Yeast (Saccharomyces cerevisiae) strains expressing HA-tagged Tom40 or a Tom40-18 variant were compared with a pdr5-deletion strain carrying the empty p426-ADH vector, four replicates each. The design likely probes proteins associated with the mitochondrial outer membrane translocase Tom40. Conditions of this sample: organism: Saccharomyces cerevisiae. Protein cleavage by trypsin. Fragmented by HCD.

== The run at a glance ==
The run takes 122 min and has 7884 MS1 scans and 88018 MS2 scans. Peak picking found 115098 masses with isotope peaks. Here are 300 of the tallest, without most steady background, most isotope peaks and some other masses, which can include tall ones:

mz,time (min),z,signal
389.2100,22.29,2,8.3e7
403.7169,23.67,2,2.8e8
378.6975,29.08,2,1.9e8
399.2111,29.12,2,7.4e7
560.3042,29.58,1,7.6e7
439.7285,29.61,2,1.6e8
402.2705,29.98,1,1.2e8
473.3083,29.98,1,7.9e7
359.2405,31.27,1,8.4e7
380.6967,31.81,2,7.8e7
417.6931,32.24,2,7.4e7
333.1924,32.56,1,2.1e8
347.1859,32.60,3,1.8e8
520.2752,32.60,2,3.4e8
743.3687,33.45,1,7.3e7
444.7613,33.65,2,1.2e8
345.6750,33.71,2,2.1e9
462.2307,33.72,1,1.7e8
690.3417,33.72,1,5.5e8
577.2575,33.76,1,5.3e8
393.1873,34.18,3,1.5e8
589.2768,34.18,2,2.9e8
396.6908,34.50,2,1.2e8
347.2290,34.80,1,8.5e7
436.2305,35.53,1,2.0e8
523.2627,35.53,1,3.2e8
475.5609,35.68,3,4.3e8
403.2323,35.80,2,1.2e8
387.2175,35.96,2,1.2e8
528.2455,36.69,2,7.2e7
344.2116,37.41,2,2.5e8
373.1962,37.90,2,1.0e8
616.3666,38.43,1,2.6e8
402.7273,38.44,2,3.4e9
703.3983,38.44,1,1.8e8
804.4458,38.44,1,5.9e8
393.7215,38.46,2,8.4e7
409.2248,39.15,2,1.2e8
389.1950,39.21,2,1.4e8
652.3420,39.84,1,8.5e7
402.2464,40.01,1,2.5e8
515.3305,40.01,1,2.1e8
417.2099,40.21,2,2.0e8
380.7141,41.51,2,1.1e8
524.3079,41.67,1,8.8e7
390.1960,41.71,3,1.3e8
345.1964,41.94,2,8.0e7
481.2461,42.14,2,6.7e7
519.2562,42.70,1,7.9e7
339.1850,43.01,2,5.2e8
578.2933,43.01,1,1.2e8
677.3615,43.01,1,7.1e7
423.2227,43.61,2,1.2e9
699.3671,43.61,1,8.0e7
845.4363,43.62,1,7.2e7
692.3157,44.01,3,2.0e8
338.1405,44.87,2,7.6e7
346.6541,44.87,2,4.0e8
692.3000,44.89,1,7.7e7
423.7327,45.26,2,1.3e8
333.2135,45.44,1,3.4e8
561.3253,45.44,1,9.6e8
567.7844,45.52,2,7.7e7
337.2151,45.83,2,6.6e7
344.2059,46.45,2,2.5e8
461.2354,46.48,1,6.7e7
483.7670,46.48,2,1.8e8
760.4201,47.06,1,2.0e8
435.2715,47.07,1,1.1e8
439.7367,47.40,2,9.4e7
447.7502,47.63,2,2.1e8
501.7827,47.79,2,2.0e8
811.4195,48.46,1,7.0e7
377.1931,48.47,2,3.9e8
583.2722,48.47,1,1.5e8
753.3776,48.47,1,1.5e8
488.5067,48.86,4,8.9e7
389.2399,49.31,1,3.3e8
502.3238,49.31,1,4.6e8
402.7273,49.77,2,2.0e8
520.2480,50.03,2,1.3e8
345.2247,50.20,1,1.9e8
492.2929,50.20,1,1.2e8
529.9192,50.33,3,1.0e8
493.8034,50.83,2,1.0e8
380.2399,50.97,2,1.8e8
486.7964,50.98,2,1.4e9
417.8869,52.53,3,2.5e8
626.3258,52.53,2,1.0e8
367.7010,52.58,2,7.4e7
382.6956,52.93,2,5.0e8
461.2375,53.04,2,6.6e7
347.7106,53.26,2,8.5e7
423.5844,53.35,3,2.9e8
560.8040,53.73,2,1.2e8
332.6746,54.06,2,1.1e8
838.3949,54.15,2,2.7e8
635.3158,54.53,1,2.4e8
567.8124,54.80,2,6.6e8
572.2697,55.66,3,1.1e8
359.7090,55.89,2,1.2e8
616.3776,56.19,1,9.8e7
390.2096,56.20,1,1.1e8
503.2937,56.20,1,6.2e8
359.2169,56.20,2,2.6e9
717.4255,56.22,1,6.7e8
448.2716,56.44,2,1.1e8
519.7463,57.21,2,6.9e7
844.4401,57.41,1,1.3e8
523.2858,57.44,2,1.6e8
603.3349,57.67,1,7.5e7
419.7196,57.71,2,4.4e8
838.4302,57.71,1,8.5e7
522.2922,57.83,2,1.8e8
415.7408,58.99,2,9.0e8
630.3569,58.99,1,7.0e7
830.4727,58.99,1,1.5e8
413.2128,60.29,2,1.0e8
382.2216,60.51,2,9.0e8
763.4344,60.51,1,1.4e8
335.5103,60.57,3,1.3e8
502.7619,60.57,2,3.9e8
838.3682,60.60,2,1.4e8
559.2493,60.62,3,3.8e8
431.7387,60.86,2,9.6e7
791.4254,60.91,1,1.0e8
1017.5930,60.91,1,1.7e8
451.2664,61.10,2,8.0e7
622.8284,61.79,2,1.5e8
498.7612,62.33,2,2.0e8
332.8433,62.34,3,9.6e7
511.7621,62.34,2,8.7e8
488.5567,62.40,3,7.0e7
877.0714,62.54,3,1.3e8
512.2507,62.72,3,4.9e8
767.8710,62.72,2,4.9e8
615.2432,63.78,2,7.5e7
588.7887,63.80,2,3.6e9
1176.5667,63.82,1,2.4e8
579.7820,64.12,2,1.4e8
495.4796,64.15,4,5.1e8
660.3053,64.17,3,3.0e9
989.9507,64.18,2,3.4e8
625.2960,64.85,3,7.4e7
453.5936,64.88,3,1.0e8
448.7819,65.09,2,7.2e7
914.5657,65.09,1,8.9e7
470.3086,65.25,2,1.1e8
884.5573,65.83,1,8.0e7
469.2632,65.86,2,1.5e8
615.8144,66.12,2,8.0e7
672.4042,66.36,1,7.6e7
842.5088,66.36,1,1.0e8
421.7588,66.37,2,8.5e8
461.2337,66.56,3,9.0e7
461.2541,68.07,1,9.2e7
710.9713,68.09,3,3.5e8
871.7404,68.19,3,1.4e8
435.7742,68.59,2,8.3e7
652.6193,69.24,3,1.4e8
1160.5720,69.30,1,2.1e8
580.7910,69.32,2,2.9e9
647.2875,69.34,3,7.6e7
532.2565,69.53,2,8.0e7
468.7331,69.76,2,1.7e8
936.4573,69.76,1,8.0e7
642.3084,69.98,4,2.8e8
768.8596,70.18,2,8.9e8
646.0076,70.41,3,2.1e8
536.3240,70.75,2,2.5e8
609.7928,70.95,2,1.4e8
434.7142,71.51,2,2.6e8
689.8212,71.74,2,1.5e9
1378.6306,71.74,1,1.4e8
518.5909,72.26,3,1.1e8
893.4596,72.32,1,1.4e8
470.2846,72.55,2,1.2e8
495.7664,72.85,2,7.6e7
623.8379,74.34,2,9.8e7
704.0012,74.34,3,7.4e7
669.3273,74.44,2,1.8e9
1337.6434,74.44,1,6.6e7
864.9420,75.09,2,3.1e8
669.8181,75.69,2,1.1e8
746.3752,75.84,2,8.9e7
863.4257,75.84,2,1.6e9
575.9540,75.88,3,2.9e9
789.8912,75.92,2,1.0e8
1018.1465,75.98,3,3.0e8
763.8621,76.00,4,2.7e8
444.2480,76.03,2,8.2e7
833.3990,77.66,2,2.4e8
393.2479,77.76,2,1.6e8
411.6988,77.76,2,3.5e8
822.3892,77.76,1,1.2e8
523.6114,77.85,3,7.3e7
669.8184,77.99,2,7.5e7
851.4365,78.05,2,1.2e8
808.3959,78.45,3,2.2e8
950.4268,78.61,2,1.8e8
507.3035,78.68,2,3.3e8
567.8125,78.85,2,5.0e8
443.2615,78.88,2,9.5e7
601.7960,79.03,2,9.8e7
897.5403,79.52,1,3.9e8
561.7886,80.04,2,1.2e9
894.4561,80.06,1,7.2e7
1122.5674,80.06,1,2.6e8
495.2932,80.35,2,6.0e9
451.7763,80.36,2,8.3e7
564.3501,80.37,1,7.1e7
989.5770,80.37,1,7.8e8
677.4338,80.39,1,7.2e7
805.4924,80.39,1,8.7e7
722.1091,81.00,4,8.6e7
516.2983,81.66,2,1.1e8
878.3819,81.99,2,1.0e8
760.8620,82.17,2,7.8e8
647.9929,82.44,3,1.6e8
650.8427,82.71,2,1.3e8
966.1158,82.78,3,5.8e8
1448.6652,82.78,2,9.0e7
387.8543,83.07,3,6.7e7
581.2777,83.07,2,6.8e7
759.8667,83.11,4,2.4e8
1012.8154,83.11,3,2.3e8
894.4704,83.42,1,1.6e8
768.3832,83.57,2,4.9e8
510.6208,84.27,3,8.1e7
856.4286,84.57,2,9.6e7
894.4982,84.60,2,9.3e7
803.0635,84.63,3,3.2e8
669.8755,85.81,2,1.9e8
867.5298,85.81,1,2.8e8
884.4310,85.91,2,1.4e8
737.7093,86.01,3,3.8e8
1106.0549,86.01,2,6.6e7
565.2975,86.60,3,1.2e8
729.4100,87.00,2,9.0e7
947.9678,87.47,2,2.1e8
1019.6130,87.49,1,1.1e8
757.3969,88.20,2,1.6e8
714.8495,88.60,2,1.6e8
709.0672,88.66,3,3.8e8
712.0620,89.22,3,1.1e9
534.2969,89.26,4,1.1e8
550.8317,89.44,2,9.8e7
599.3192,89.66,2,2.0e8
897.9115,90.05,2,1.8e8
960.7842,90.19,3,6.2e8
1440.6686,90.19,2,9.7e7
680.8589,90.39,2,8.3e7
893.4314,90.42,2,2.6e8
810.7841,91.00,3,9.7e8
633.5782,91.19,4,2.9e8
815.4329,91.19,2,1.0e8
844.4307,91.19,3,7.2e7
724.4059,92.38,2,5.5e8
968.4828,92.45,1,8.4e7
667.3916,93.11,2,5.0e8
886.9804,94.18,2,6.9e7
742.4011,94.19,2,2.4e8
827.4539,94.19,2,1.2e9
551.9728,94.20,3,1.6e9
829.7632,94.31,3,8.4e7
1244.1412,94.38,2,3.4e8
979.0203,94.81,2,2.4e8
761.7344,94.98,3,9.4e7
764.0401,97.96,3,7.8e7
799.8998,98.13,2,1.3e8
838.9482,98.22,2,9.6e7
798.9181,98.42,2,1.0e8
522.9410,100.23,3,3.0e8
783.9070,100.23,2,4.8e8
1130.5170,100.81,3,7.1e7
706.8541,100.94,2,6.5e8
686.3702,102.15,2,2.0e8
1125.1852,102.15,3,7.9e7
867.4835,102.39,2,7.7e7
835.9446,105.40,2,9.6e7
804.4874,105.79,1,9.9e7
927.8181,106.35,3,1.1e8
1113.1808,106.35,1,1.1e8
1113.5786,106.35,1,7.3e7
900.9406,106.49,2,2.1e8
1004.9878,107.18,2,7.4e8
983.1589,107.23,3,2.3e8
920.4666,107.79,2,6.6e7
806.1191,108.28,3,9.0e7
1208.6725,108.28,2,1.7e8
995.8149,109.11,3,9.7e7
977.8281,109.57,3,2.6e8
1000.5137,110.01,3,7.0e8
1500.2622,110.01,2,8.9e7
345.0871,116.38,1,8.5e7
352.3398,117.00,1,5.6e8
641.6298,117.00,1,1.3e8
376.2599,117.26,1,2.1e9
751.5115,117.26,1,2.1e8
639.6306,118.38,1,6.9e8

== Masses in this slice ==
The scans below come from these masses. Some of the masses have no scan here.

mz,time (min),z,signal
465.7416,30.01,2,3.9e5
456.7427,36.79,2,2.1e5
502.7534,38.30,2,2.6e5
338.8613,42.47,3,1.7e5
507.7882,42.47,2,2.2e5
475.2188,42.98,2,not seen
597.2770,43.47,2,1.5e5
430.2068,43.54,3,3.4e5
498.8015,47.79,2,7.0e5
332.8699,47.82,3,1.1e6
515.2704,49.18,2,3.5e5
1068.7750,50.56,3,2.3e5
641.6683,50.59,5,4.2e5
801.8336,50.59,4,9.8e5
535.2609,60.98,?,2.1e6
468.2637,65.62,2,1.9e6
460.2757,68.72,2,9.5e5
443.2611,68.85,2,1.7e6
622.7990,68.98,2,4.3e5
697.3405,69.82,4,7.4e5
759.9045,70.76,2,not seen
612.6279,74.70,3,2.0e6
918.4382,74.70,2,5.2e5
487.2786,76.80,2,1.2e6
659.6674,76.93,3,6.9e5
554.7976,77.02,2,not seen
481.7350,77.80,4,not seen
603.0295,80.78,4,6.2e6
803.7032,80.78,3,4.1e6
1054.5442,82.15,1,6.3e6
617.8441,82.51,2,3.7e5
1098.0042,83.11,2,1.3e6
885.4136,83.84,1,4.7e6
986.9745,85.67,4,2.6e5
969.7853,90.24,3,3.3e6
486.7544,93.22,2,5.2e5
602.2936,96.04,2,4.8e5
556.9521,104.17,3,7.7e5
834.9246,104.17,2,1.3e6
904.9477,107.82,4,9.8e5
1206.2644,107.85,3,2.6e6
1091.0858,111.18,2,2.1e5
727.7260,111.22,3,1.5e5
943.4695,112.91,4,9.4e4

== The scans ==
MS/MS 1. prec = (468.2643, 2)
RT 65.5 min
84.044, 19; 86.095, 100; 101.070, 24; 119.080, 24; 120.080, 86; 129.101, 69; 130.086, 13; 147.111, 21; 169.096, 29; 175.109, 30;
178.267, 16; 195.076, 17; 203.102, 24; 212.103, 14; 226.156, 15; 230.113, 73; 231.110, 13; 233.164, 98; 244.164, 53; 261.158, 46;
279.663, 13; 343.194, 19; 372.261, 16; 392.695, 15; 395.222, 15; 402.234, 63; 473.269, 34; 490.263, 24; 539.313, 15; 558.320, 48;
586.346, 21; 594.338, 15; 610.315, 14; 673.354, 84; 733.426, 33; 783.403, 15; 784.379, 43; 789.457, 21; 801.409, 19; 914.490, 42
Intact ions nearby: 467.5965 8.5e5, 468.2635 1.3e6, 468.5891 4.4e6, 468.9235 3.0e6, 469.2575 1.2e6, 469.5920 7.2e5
Matched peaks:
ion	m/z
immonium L/I	86.095
immonium F	120.080
y(1)-H2O	129.101
y(4)	402.234
y(5)	473.269
y(7)	733.426
a(2)	175.109
b(2)	203.102
y(1)	147.111
y(6)	586.346
y(1)-NH3	130.086
Shortlist: {"TTFLAPGTK": 0.99}

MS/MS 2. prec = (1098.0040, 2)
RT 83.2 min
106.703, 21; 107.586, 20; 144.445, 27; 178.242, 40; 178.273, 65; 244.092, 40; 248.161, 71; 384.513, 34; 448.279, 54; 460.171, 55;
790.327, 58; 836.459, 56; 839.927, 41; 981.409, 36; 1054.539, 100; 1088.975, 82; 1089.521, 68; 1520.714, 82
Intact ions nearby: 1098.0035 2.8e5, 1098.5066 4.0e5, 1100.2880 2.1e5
Matched peaks:
ion	m/z
y(10)	1054.539
y(14)	1520.714
y(2)	248.161
b(7)	790.327
y(8)	836.459
b(4)	460.171
y(4)	448.279
int DQ	244.092
Shortlist: {"TDQDSKDSTYSMSSTLSLTK": 0.90}

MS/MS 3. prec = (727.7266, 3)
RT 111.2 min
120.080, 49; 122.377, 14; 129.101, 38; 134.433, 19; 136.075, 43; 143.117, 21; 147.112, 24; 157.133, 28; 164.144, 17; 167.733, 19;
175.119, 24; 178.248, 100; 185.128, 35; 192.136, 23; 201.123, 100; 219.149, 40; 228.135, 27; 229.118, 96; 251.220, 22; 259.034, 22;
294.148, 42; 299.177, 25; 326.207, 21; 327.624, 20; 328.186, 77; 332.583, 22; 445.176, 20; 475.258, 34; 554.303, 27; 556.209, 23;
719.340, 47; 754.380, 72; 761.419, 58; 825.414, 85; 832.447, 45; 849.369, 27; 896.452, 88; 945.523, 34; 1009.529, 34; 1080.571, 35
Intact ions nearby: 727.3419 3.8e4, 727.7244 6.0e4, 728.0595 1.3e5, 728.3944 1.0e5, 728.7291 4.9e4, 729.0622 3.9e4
Matched peaks:
ion	m/z
a(2)	201.123
b(2)	229.118
y(8)	896.452
y(7)	825.414
b(3)	328.186
y(6)	754.380
y(7)-CH4SO	761.419
immonium F	120.080
y(2)	294.148
y(1)-H2O	129.101
y(10)	1080.571
int LA	185.128
y(9)	1009.529
b(4)	475.258
int LA-CO	157.133
y(4)	554.303
int VQ	228.135
y(1)	147.112
Shortlist: {"DIVFVQQTGLALAAAEFLM[Oxidation]K": 0.99}

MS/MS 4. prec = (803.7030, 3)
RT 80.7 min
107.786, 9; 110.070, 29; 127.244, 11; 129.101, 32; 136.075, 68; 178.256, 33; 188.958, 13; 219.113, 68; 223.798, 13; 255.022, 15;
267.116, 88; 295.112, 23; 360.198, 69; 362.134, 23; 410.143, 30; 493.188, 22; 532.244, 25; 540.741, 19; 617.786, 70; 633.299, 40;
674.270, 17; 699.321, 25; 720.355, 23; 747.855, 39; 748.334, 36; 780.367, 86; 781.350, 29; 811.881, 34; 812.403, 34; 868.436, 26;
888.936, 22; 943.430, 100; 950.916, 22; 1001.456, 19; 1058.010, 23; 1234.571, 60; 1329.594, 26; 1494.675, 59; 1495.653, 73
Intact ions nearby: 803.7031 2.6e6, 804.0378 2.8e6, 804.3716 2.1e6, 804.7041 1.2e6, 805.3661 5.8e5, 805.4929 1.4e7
Matched peaks:
ion	m/z
y(9)	943.430
a(2)	267.116
y(8)	780.367
y(12) 2+	617.786
y(4)	360.198
immonium Y	136.075
y(12)	1234.571
y(14)	1494.675
y(7)	633.299
y(14) 2+	747.855
y(15) 2+	811.881
b(3)	410.143
immonium H	110.070
b(11)	1329.594
y(16) 2+	868.436
y(13) 2+	699.321
y(6)	532.244
b(2)	295.112
y(19) 2+	1058.010
y(10) 2+	540.741
Shortlist: {"YMDTYLKPYPGHYFTGDGAGR": 0.99}

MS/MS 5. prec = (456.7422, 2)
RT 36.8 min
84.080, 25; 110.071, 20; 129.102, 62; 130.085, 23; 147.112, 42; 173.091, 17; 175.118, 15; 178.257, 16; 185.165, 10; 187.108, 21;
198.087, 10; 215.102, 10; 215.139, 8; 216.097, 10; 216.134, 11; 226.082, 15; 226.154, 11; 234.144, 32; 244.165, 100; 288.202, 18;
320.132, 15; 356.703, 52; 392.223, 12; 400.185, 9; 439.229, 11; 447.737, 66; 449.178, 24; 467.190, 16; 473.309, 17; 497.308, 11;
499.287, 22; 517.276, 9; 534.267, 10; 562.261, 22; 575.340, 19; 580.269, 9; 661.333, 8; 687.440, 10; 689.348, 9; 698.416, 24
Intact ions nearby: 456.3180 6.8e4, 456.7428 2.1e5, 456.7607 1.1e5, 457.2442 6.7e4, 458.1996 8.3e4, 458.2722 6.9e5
Matched peaks:
ion	m/z
p-H2O 2+	447.737
y(1)-H2O	129.102
y(6) 2+	356.703
y(1)	147.112
y(2)	234.144
immonium K-NH3	84.080
b(4)-H2O	449.178
y(1)-NH3	130.085
b(5)-H2O	562.261
int VS	187.108
immonium H	110.071
y(5)	575.340
a(2)	173.091
b(4)	467.190
b(3)-H2O	320.132
y(7) 2+	392.223
y(2)-H2O	216.134
b(5)	580.269
y(4)-NH3 2+	215.139
b(6)-H2O	661.333
Shortlist: {"EAHEIVSK": 0.99}

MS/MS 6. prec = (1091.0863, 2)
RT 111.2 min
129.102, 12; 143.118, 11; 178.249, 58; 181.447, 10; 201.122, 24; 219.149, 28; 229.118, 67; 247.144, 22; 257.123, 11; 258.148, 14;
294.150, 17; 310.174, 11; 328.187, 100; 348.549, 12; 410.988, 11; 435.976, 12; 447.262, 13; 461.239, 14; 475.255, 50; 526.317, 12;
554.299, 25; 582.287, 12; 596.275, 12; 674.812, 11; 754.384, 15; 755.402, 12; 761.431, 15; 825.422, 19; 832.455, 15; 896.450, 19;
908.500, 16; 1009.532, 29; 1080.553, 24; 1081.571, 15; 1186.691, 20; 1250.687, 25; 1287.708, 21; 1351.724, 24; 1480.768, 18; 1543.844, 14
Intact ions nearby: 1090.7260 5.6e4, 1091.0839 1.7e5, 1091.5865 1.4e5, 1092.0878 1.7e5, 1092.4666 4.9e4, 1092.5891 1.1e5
Same neutral mass as scan 3, in a different charge state and at about the same time. Recurring here: that scan's b(3), b(4), y(2), y(4), y(6), y(7), y(8) and y(9).
Matched peaks:
ion	m/z
b(3)	328.187
b(2)	229.118
b(4)	475.255
y(9)	1009.532
int VF-CO	219.149
y(12)	1250.687
y(4)	554.299
a(2)	201.122
y(13)	1351.724
int VF	247.144
y(7)	825.422
y(8)	896.450
y(2)	294.150
y(6)	754.384
y(8)-CH4SO	832.455
y(15)-CH4SO	1543.844
int AEFL	461.239
a(4)	447.262
y(1)-H2O	129.102
b(3)-H2O	310.174
int QQ	257.123
Shortlist: {"DIVFVQQTGLALAAAEFLM[Oxidation]K": 0.99}

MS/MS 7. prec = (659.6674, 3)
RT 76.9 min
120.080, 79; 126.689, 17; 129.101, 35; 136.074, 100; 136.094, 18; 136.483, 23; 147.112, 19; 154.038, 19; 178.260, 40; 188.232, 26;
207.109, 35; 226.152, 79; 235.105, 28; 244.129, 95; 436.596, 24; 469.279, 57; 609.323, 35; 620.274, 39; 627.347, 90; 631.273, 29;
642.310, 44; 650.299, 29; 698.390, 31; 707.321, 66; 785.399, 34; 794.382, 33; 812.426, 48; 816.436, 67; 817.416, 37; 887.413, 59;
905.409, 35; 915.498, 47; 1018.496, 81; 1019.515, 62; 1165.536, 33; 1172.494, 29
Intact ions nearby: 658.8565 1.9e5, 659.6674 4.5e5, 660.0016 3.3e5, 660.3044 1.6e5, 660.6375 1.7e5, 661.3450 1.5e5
Matched peaks:
ion	m/z
immonium Y	136.074
y(2)	244.129
y(6)	627.347
b(9)	1018.496
immonium F	120.080
b(6)	707.321
b(8)-H2O	887.413
y(4)	469.279
y(8)	812.426
b(5)	620.274
b(8)	905.409
b(15)-H2O 2+	794.382
y(7)	698.390
Shortlist: {"YFTHASPTLFNAGTPKPQ": 0.99}

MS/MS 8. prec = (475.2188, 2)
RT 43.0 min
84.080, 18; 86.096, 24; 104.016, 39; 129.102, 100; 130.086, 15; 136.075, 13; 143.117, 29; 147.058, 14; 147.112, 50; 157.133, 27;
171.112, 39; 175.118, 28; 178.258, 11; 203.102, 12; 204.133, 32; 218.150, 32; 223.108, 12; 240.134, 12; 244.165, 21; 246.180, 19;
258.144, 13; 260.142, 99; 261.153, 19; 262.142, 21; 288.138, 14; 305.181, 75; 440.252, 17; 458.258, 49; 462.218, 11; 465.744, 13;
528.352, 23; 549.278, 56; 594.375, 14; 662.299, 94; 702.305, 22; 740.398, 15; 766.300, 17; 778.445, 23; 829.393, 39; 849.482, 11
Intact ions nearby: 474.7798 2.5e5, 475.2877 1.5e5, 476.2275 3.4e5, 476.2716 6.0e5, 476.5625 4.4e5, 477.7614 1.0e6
Matched peaks:
ion	m/z
y(1)-H2O	129.102
a(2)	260.142
y(6)	662.299
y(1)	147.112
y(2)	218.150
immonium L/I	86.096
immonium K-NH3	84.080
y(1)-NH3	130.086
a(1)	147.058
b(2)	288.138
y(4)	462.218
Shortlist: {"C[+71.0371]IAEEDAK": 0.90}

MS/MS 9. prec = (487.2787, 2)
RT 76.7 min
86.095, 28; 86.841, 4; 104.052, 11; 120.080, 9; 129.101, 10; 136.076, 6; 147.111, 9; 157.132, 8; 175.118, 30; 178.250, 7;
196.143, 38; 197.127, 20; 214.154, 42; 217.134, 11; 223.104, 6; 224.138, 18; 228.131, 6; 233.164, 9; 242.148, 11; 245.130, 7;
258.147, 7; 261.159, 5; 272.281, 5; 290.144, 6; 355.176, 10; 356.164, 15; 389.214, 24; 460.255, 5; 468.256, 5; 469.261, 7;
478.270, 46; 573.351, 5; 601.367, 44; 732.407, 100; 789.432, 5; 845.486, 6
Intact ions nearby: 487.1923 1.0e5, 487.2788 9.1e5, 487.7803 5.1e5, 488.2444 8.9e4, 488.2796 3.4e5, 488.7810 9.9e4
Matched peaks:
ion	m/z
y(6)	732.407
p-H2O 2+	478.270
y(5)	601.367
a(2)	214.154
y(1)	175.118
immonium L/I	86.095
y(3)	389.214
b(2)-H2O	224.138
b(3)-NH3	356.164
immonium M	104.052
b(2)	242.148
int IM-CO	217.134
b(3)-H2O	355.176
int IM	245.130
y(7)	845.486
y(2)	290.144
b(4)-H2O	468.256
Shortlist: {"QIMIVVDR": 0.99}

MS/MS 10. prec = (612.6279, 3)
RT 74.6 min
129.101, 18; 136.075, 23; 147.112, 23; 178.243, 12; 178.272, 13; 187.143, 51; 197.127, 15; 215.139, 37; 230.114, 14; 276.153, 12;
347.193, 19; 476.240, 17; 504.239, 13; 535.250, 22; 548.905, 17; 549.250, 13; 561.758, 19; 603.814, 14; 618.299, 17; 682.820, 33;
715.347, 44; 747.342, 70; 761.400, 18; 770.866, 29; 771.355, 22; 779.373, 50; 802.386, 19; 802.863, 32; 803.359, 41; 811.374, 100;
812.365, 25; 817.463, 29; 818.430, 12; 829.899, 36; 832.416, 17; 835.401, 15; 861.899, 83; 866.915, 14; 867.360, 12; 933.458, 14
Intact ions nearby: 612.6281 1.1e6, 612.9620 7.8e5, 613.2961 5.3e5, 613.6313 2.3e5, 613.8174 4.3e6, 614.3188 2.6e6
Matched peaks:
ion	m/z
y(13) 2+	811.374
y(14) 2+	861.899
y(12) 2+	747.342
a(2)	187.143
y(13)-CH4SO 2+	779.373
y(12)-CH4SO 2+	715.347
y(13)-NH3 2+ M+1	803.359
b(2)	215.139
y(14)-CH4SO 2+	829.899
y(11) 2+	682.820
y(13)-NH3 2+	802.863
b(7)-NH3	812.365
y(1)	147.112
y(3)	347.193
y(9) 2+	561.758
y(1)-H2O	129.101
y(4)	476.240
y(10) 2+	618.299
b(2)-H2O	197.127
int TQ	230.114
y(8) 2+	504.239
y(2)	276.153
Shortlist: {"LTQEEIDRM[Oxidation]VEEAEK": 0.99}

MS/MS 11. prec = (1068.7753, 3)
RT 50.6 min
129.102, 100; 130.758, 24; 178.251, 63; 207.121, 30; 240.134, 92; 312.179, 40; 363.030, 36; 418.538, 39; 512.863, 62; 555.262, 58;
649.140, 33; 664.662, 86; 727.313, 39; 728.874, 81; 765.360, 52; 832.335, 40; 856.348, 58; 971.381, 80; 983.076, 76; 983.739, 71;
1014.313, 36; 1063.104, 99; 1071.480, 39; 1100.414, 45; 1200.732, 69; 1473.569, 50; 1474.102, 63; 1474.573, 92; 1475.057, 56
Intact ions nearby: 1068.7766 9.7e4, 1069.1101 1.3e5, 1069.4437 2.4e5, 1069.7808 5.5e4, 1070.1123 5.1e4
Matched peaks:
ion	m/z
p-NH3 3+	1063.104
b(2)-H2O	240.134
y(8)	971.381
y(25) 2+	1474.102
y(4)	555.262
y(7)	856.348
y(9)	1100.414
y(2)	312.179
b(9)-H2O	1071.480
y(6)	727.313
Shortlist: {"EKPNTFEQDKEGEQADEEEDEGDNEHR": 0.90}

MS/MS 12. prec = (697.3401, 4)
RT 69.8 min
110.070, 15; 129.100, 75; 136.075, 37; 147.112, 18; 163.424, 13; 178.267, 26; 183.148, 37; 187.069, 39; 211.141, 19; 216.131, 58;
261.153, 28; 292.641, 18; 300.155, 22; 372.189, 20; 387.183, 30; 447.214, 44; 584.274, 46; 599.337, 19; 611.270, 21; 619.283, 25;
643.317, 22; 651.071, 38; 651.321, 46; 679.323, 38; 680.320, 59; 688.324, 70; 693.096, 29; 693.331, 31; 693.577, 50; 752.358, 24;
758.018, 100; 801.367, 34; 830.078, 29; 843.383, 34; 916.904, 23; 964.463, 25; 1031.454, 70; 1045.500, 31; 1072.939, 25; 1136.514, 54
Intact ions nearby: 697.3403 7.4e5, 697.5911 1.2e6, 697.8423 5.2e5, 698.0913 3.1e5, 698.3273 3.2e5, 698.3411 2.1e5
Matched peaks:
ion	m/z
y(19) 3+	758.018
y(1)-H2O	129.100
y(17) 2+	1031.454
y(6)-NH3	680.320
int SK	216.131
y(19) 2+	1136.514
y(5)	584.274
y(4)	447.214
b(2)	187.069
int PI-CO	183.148
immonium Y	136.075
y(7)-NH3	843.383
b(4)	387.183
y(2)	261.153
b(3)	300.155
y(15) 3+	611.270
y(3)-H2O	372.189
int PI	211.141
y(1)	147.112
y(5) 2+	292.641
immonium H	110.070
Shortlist: {"ADLSKPITEEEHDRYAAYLHGENK": 0.90}

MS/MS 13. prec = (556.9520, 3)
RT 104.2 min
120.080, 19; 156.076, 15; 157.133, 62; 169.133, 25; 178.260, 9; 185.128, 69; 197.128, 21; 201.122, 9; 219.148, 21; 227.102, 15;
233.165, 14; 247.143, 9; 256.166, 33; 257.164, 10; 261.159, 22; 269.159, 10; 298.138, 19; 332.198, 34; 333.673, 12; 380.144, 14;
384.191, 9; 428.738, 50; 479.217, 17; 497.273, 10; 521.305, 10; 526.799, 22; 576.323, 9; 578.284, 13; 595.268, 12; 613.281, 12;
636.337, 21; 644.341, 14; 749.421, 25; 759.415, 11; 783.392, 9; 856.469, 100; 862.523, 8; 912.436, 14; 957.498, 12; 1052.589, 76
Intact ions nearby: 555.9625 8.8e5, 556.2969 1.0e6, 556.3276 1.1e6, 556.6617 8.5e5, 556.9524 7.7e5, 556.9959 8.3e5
Matched peaks:
ion	m/z
b(5)-H2O 2+	298.138
immonium F	120.080
y(1)	156.076
y(5)	644.341
b(8)	912.436
b(10)-NH3 2+	578.284
y(8)	957.498
b(5)	613.281
b(5)-H2O	595.268
y(2)	269.159
y(4)	497.273
y(3)	384.191
b(7)	783.392
Shortlist: {"HLNM[Oxidation]TVAELFLDIH": 0.99}

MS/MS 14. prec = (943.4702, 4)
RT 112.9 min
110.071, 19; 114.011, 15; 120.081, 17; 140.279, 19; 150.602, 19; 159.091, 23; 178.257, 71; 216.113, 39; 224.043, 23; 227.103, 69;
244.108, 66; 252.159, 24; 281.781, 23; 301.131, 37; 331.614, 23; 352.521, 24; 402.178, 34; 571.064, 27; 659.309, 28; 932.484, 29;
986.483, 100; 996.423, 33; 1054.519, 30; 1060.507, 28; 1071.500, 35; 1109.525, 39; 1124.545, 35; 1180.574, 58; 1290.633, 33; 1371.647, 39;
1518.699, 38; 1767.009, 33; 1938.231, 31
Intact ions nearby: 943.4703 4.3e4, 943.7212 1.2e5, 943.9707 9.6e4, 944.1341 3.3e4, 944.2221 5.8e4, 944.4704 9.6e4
Matched peaks:
ion	m/z
y(17) 2+	986.483
b(2)	244.108
a(2)	216.113
b(12)	1371.647
y(12)	1518.699
b(3)	301.131
y(9)	1071.500
b(4)	402.178
immonium W	159.091
immonium H	110.071
immonium F	120.081
Shortlist: {"GWGTPEIKPYQNLSLDPSAVVFHYAFELFEGMK": 0.60}

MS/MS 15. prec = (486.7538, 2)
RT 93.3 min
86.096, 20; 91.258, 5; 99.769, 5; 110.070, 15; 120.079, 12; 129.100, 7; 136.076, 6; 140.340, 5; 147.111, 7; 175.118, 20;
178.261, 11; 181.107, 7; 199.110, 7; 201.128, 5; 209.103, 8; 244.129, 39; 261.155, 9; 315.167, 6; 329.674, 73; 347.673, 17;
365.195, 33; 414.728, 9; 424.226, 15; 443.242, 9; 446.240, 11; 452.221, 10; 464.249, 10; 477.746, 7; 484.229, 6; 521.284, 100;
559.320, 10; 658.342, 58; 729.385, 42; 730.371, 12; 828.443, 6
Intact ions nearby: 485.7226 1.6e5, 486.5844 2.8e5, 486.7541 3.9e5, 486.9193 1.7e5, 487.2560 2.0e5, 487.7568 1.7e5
Matched peaks:
ion	m/z
y(5)	521.284
y(6) 2+	329.674
y(6)	658.342
y(7)	729.385
b(3)	244.129
y(7) 2+	365.195
y(1)	175.118
immonium H	110.070
immonium F	120.079
b(5)	452.221
y(9) 2+	443.242
y(8) 2+	414.728
int AH	209.103
p-H2O 2+	477.746
int AH-CO	181.107
y(8)	828.443
b(4)	315.167
Shortlist: {"SGVAHGFAAR": 0.99}

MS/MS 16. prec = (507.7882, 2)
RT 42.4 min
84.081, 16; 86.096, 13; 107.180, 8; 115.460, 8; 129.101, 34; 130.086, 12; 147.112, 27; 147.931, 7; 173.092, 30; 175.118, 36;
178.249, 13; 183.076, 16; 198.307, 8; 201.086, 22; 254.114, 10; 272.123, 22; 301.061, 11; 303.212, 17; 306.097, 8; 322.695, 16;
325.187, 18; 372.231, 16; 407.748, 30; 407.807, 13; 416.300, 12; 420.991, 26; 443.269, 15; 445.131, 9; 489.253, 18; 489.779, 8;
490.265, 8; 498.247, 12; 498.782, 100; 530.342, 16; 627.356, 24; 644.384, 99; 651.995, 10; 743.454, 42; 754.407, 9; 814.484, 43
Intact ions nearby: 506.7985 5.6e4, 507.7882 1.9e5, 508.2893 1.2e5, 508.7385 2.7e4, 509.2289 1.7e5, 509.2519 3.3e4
Matched peaks:
ion	m/z
p-H2O 2+	498.782
y(5)	644.384
y(7)	814.484
y(6)	743.454
y(1)	175.118
a(2)	173.092
y(7) 2+	407.748
y(5)-NH3	627.356
b(2)	201.086
b(3)	272.123
y(2)	303.212
y(4)	530.342
y(5) 2+	322.695
immonium K-NH3	84.081
b(2)-H2O	183.076
y(6) 2+	372.231
y(8) 2+	443.269
immonium L/I	86.096
y(3)	416.300
b(3)-H2O	254.114
Shortlist: {"EAAVNNLKR": 0.99}

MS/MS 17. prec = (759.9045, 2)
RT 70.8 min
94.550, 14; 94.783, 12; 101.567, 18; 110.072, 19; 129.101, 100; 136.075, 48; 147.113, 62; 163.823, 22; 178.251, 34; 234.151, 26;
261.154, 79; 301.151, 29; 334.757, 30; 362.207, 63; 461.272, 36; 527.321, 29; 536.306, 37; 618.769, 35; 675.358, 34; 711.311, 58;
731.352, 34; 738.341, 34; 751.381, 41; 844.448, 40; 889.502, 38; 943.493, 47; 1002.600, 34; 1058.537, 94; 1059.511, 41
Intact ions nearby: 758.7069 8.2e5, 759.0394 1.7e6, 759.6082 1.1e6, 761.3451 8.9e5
Matched peaks:
ion	m/z
y(1)-H2O	129.101
b(10)	1058.537
y(2)	261.154
y(3)	362.207
y(1)	147.113
b(9)	943.493
p-NH3 2+	751.381
b(8)	844.448
y(8)	889.502
y(10)-H2O 2+	536.306
y(4)	461.272
y(6)	675.358
y(9)	1002.600
b(7)	731.352
b(3)	301.151
Shortlist: {"KGDESITIVDVTNK": 0.99}

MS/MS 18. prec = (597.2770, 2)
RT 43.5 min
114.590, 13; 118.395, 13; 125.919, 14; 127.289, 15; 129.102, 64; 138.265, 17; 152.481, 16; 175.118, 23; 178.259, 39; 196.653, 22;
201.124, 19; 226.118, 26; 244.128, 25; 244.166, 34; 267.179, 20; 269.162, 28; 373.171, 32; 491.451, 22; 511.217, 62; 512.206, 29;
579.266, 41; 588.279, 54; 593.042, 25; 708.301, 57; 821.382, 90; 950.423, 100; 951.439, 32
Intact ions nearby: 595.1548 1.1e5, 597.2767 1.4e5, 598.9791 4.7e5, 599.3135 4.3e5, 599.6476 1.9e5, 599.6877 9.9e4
Matched peaks:
ion	m/z
y(7)	950.423
y(6)	821.382
y(5)	708.301
b(3)	373.171
b(2)-H2O	226.118
b(2)	244.128
y(1)	175.118
Shortlist: {"DKELETC[+71.0371]ER": 0.90}

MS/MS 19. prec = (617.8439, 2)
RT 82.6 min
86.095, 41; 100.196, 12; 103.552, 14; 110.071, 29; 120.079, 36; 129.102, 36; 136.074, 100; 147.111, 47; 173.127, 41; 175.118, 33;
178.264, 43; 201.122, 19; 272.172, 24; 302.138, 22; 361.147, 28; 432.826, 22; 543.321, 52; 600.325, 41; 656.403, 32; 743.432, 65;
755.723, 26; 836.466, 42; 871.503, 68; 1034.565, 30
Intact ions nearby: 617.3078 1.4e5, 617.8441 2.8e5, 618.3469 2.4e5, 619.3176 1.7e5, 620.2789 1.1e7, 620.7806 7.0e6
Matched peaks:
ion	m/z
immonium Y	136.074
y(9)	871.503
y(7)	743.432
y(5)	543.321
immonium L/I	86.095
a(2)	173.127
y(1)	175.118
y(6)	656.403
y(10)	1034.565
y(2)	272.172
b(2)	201.122
Shortlist: {"LSYGASLASIPR": 0.99}

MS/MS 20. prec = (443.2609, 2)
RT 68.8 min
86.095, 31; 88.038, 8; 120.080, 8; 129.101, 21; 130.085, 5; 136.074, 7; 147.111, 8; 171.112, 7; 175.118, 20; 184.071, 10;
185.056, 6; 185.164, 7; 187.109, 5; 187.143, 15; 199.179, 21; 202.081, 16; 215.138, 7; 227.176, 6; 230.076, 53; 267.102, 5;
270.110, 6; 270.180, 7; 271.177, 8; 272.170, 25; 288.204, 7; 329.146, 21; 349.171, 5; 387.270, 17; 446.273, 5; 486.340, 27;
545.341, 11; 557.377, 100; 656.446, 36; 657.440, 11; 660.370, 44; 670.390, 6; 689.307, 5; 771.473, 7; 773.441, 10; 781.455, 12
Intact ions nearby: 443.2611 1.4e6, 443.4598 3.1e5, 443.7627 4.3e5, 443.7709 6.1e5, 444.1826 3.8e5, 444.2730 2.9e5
Matched peaks:
ion	m/z
y(5)	557.377
b(2)	230.076
y(6)	656.446
immonium L/I	86.095
y(4)	486.340
b(3)	329.146
y(1)	175.118
y(3)	387.270
a(2)	202.081
immonium D	88.038
y(2)-NH3	271.177
int VAV	270.180
y(7)	771.473
int VA	171.112
y(2)	288.204
Shortlist: {"NDVAVVLR": 0.99}

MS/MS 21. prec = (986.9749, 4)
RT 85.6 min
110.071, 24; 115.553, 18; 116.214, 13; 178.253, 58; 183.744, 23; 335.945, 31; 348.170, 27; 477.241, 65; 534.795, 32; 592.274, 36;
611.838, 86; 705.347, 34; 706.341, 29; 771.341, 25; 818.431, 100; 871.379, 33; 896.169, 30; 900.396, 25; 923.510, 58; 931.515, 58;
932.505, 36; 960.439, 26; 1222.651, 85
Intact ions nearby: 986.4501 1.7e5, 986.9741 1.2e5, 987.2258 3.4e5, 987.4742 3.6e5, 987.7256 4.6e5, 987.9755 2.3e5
Matched peaks:
ion	m/z
y(8)	818.431
y(12) 2+	611.838
y(12)	1222.651
y(5)	477.241
y(9)	931.515
y(6)	592.274
y(7)	705.347
y(10) 2+	534.795
b(3)-H2O	348.170
immonium H	110.071
Shortlist: {"HDLHLGQELTESTVNHTNHSDDELPGHLLLDSGASR": 0.60}

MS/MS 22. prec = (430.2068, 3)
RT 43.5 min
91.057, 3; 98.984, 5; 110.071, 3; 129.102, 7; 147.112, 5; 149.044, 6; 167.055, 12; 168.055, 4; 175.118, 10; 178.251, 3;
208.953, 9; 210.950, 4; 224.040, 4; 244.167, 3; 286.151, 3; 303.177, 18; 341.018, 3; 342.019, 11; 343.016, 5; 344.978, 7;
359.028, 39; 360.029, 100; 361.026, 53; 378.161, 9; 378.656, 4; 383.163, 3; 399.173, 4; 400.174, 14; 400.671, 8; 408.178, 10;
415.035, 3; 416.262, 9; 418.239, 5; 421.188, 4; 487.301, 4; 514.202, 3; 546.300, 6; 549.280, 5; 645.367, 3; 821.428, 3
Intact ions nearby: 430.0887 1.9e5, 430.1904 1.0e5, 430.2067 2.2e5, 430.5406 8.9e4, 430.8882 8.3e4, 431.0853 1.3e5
Matched peaks:
ion	m/z
y(2)	303.177
y(1)	175.118
y(3)	416.262
y(4)	487.301
immonium H	110.071
b(4)	383.163
y(2)-NH3	286.151
b(5)	514.202
Shortlist: {"SSAHMSSNAIQR": 0.90}

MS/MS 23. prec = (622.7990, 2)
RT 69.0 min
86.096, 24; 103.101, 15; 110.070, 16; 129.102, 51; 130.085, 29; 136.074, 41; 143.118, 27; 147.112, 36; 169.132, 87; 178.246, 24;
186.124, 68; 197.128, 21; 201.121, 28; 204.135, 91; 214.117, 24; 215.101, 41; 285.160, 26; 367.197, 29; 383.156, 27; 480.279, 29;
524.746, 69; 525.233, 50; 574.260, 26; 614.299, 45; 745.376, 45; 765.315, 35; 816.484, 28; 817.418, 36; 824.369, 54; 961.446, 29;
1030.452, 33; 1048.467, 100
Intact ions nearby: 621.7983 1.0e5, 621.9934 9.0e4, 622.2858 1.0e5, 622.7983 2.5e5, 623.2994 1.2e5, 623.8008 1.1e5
Matched peaks:
ion	m/z
y(9)	1048.467
y(2)	204.135
a(2)	169.132
y(9) 2+	524.746
y(2)-H2O	186.124
y(7)	824.369
y(1)-H2O	129.102
immonium Y	136.074
y(1)	147.112
b(7)	765.315
y(9)-H2O	1030.452
y(8)	961.446
y(4)	480.279
y(3)	367.197
y(1)-NH3	130.085
b(7) 2+	383.156
immonium L/I	86.096
b(2)	197.128
immonium H	110.070
Shortlist: {"PVSHNDDLYGK": 0.99}

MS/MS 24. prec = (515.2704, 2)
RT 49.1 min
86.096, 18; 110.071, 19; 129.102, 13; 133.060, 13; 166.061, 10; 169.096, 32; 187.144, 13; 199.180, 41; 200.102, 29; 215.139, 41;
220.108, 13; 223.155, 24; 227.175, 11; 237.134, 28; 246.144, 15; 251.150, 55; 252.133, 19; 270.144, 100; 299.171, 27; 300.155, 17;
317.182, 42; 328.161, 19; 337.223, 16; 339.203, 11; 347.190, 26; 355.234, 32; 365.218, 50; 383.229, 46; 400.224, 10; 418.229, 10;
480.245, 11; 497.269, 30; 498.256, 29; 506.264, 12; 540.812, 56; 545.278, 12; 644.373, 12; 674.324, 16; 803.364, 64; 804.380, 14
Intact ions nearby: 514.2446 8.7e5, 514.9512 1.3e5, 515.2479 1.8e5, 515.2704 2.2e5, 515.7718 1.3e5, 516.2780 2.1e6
Matched peaks:
ion	m/z
y(7)	803.364
a(2)	199.180
immonium L/I	86.096
y(6)	674.324
y(5)	545.278
p-H2O 2+	506.264
b(2)	227.175
Shortlist: {"LIEEANANR": 0.90}

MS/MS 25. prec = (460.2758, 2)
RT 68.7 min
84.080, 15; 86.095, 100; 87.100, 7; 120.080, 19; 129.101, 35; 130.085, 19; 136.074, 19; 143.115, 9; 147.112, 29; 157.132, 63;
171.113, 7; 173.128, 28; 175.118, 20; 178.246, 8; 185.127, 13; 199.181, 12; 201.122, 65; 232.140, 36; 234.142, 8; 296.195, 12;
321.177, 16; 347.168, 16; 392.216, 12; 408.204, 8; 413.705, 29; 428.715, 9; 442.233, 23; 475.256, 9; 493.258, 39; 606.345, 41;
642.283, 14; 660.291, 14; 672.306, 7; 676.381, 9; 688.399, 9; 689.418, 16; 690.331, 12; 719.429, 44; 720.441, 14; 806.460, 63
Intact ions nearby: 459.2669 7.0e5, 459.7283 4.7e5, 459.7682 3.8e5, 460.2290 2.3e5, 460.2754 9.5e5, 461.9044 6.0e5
Matched peaks:
ion	m/z
immonium L/I	86.095
b(2)	201.122
y(8)	806.460
y(7)	719.429
y(6)	606.345
y(5)	493.258
y(1)-H2O	129.101
y(1)	147.112
a(2)	173.128
y(1)-NH3	130.085
y(3)	321.177
immonium K-NH3	84.080
b(3)-H2O	296.195
y(4)	392.216
y(5)-H2O	475.256
y(2)	234.142
immonium L/I M+1	87.100
Shortlist: {"ISLITASSK": 0.99}

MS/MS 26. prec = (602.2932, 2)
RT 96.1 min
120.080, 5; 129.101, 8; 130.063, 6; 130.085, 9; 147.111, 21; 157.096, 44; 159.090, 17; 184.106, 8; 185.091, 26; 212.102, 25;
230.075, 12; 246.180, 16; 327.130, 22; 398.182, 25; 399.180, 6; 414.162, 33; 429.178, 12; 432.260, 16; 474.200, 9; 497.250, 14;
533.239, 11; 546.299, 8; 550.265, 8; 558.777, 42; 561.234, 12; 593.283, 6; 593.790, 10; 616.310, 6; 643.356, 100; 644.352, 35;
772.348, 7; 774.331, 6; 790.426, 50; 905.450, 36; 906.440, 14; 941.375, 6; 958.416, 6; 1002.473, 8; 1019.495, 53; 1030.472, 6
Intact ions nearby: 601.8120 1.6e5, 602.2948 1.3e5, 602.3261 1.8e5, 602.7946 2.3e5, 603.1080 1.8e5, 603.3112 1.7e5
Matched peaks:
ion	m/z
y(5)	643.356
y(8)	1019.495
y(6)	790.426
a(2)	157.096
y(9) 2+	558.777
y(7)	905.450
b(4)	414.162
b(2)	185.091
int PNW	398.182
int PN	212.102
int PND	327.130
y(1)	147.111
immonium W	159.090
y(3)	432.260
y(2)	246.180
int PNWV	497.250
int ND	230.075
b(5)	561.234
a(5)	533.239
y(1)-NH3	130.085
int PNDF	474.200
y(1)-H2O	129.101
y(4)	546.299
y(9)-NH3 2+	550.265
y(8)-NH3	1002.473
int PN-CO	184.106
p-H2O 2+	593.283
b(8)	958.416
b(8)-NH3	941.375
immonium F	120.080
Shortlist: {"SPNDFPNWVK": 0.99}

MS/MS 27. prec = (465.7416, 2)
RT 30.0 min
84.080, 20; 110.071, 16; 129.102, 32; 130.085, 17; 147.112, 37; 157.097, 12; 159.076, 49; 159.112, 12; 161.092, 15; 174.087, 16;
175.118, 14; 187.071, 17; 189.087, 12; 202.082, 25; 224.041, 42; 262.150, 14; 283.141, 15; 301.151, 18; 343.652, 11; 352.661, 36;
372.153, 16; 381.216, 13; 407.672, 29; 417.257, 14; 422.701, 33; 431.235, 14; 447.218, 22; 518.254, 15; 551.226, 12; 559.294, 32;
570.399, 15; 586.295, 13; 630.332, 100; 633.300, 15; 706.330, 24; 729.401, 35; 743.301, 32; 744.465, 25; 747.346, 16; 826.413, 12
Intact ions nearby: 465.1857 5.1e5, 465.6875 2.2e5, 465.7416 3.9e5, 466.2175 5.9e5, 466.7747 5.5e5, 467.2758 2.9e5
Matched peaks:
ion	m/z
y(5)	630.332
y(6)	729.401
y(4)	559.294
b(2)	202.082
b(3)	301.151
a(2)	174.087
b(3)-H2O	283.141
y(1)	175.118
y(3)	431.235
Shortlist: {"NSVAQQQR": 0.99}

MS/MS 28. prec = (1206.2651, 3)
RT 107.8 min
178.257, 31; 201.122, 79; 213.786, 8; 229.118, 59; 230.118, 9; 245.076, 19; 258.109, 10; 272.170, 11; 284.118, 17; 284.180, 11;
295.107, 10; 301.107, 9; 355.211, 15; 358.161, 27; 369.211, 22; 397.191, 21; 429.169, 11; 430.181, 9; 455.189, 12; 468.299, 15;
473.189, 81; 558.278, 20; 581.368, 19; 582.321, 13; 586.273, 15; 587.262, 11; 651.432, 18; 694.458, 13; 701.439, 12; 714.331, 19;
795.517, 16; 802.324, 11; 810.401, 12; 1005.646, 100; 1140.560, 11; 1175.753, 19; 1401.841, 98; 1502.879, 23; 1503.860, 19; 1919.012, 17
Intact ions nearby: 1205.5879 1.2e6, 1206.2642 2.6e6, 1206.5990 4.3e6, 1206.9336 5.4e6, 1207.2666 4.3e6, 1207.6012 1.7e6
Matched peaks:
ion	m/z
y(9)	1005.646
y(13)	1401.841
b(4)	473.189
a(2)	201.122
b(2)	229.118
b(3)	358.161
y(14)	1502.879
a(5)	558.278
y(5)	581.368
int ED	245.076
y(11)	1175.753
b(7)	714.331
y(18)	1919.012
y(7)	795.517
y(4)	468.299
b(5)	586.273
y(3)	355.211
y(6)	694.458
y(13) 2+	701.439
Shortlist: {"DLEDIGAGDQGIM[Oxidation]FGYATDETPEGLPLTILLAHK": 0.90}

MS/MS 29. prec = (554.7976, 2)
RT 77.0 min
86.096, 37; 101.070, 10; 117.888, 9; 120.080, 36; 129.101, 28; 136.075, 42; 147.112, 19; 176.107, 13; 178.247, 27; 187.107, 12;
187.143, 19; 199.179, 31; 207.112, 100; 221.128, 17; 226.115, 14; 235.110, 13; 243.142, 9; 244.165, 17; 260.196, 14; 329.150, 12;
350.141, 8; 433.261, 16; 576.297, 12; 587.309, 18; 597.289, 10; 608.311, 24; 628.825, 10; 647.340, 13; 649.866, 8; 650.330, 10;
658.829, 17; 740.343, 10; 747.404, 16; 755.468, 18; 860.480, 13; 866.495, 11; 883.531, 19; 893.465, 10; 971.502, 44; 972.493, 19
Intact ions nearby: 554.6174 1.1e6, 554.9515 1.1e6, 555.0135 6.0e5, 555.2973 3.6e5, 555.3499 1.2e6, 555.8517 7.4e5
Matched peaks: -
Shortlist: unassigned

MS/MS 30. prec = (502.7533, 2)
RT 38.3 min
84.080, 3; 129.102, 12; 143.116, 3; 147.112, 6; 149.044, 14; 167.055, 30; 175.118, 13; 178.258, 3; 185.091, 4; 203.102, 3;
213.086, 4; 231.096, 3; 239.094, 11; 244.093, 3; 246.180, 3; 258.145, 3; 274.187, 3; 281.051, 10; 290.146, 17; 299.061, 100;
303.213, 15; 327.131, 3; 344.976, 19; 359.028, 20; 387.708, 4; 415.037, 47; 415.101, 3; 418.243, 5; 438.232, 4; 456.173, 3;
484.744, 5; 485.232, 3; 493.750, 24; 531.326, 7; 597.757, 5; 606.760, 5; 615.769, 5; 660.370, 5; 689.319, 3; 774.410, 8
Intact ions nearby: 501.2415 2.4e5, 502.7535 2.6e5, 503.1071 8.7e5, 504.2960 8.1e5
Matched peaks:
ion	m/z
p-H2O 2+	493.750
y(2)	303.213
y(1)	175.118
y(6)	774.410
y(4)	531.326
y(5)	660.370
y(3)	418.243
y(6) 2+	387.708
y(7) 2+	438.232
b(2)-H2O	213.086
b(3)-H2O	327.131
b(2)	231.096
b(4)-H2O	456.173
a(2)	203.102
immonium K-NH3	84.080
Shortlist: {"ETNELDKR": 0.99}

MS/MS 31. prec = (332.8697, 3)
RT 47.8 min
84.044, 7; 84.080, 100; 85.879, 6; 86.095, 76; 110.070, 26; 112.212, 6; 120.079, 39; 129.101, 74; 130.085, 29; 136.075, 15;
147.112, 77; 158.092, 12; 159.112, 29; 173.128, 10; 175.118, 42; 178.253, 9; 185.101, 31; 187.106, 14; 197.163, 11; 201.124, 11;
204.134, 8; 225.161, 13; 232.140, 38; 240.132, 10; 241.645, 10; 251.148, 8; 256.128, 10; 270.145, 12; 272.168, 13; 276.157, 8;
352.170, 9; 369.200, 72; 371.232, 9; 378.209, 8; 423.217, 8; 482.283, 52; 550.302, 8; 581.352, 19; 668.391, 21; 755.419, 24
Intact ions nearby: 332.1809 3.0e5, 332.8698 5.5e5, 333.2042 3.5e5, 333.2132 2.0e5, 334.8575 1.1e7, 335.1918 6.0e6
Matched peaks:
ion	m/z
immonium K-NH3	84.080
immonium L/I	86.095
y(3)	369.200
y(4)	482.283
y(1)	175.118
y(2)	232.140
y(3) 2+	185.101
int SV-CO	159.112
immonium H	110.070
y(7)	755.419
y(6)	668.391
y(5)	581.352
int SV	187.106
b(2)-NH3	225.161
y(1)-NH3	158.092
int LS	201.124
int LS-CO	173.128
y(4) 2+	241.645
y(3)-NH3	352.170
y(7) 2+	378.209
int LH	251.148
Shortlist: {"KLSSVLHGR": 0.99}

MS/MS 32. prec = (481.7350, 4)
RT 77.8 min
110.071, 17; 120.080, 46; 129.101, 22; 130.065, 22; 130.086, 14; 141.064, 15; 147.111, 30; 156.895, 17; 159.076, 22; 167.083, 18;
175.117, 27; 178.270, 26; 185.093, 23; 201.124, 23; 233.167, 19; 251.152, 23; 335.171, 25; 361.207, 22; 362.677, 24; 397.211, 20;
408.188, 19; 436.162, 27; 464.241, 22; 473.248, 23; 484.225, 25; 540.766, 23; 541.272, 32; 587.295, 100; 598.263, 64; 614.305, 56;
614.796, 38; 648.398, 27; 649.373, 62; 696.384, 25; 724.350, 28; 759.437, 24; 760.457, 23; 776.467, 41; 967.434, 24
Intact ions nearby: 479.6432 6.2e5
Matched peaks:
ion	m/z
y(4)	587.295
b(5)	598.263
y(9) 2+	614.305
immonium F	120.080
y(5)	724.350
y(1)	175.117
y(7) 2+	484.225
y(7)	967.434
y(5) 2+	362.677
b(2)	251.152
y(8) 2+	540.766
immonium H	110.071
Shortlist: {"LHAM[Oxidation]EVFLNEHPEWR": 0.99}

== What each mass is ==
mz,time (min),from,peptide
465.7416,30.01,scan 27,NSVAQQQR
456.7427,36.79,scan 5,EAHEIVSK
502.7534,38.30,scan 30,ETNELDKR
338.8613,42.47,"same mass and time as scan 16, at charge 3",EAAVNNLKR
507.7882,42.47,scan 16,EAAVNNLKR
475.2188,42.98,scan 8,C[+71.0371]IAEEDAK
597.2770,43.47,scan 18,DKELETC[+71.0371]ER
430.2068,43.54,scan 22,SSAHMSSNAIQR
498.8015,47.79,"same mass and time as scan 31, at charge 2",KLSSVLHGR
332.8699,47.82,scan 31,KLSSVLHGR
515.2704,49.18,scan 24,LIEEANANR
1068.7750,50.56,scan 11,EKPNTFEQDKEGEQADEEEDEGDNEHR
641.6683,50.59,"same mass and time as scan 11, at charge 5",EKPNTFEQDKEGEQADEEEDEGDNEHR
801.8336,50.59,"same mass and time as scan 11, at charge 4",EKPNTFEQDKEGEQADEEEDEGDNEHR
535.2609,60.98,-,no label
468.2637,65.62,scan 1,TTFLAPGTK
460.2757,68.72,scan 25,ISLITASSK
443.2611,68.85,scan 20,NDVAVVLR
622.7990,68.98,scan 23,PVSHNDDLYGK
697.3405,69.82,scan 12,ADLSKPITEEEHDRYAAYLHGENK
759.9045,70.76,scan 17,KGDESITIVDVTNK
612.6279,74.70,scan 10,LTQEEIDRM[Oxidation]VEEAEK
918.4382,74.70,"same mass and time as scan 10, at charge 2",LTQEEIDRM[Oxidation]VEEAEK
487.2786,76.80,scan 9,QIMIVVDR
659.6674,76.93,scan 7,YFTHASPTLFNAGTPKPQ
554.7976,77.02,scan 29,no label
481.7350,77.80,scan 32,LHAM[Oxidation]EVFLNEHPEWR
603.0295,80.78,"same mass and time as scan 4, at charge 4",YMDTYLKPYPGHYFTGDGAGR
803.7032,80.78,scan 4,YMDTYLKPYPGHYFTGDGAGR
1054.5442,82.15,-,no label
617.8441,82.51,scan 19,LSYGASLASIPR
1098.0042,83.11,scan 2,TDQDSKDSTYSMSSTLSLTK
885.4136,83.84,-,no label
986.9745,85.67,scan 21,HDLHLGQELTESTVNHTNHSDDELPGHLLLDSGASR (uncertain)
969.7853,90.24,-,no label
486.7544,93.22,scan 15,SGVAHGFAAR
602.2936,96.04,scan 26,SPNDFPNWVK
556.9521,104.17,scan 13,HLNM[Oxidation]TVAELFLDIH
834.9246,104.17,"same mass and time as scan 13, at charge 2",HLNM[Oxidation]TVAELFLDIH
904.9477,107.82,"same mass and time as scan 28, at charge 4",DLEDIGAGDQGIM[Oxidation]FGYATDETPEGLPLTILLAHK
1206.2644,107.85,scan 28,DLEDIGAGDQGIM[Oxidation]FGYATDETPEGLPLTILLAHK
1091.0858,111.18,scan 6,DIVFVQQTGLALAAAEFLM[Oxidation]K
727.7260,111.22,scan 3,DIVFVQQTGLALAAAEFLM[Oxidation]K
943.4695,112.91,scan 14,GWGTPEIKPYQNLSLDPSAVVFHYAFELFEGMK (uncertain)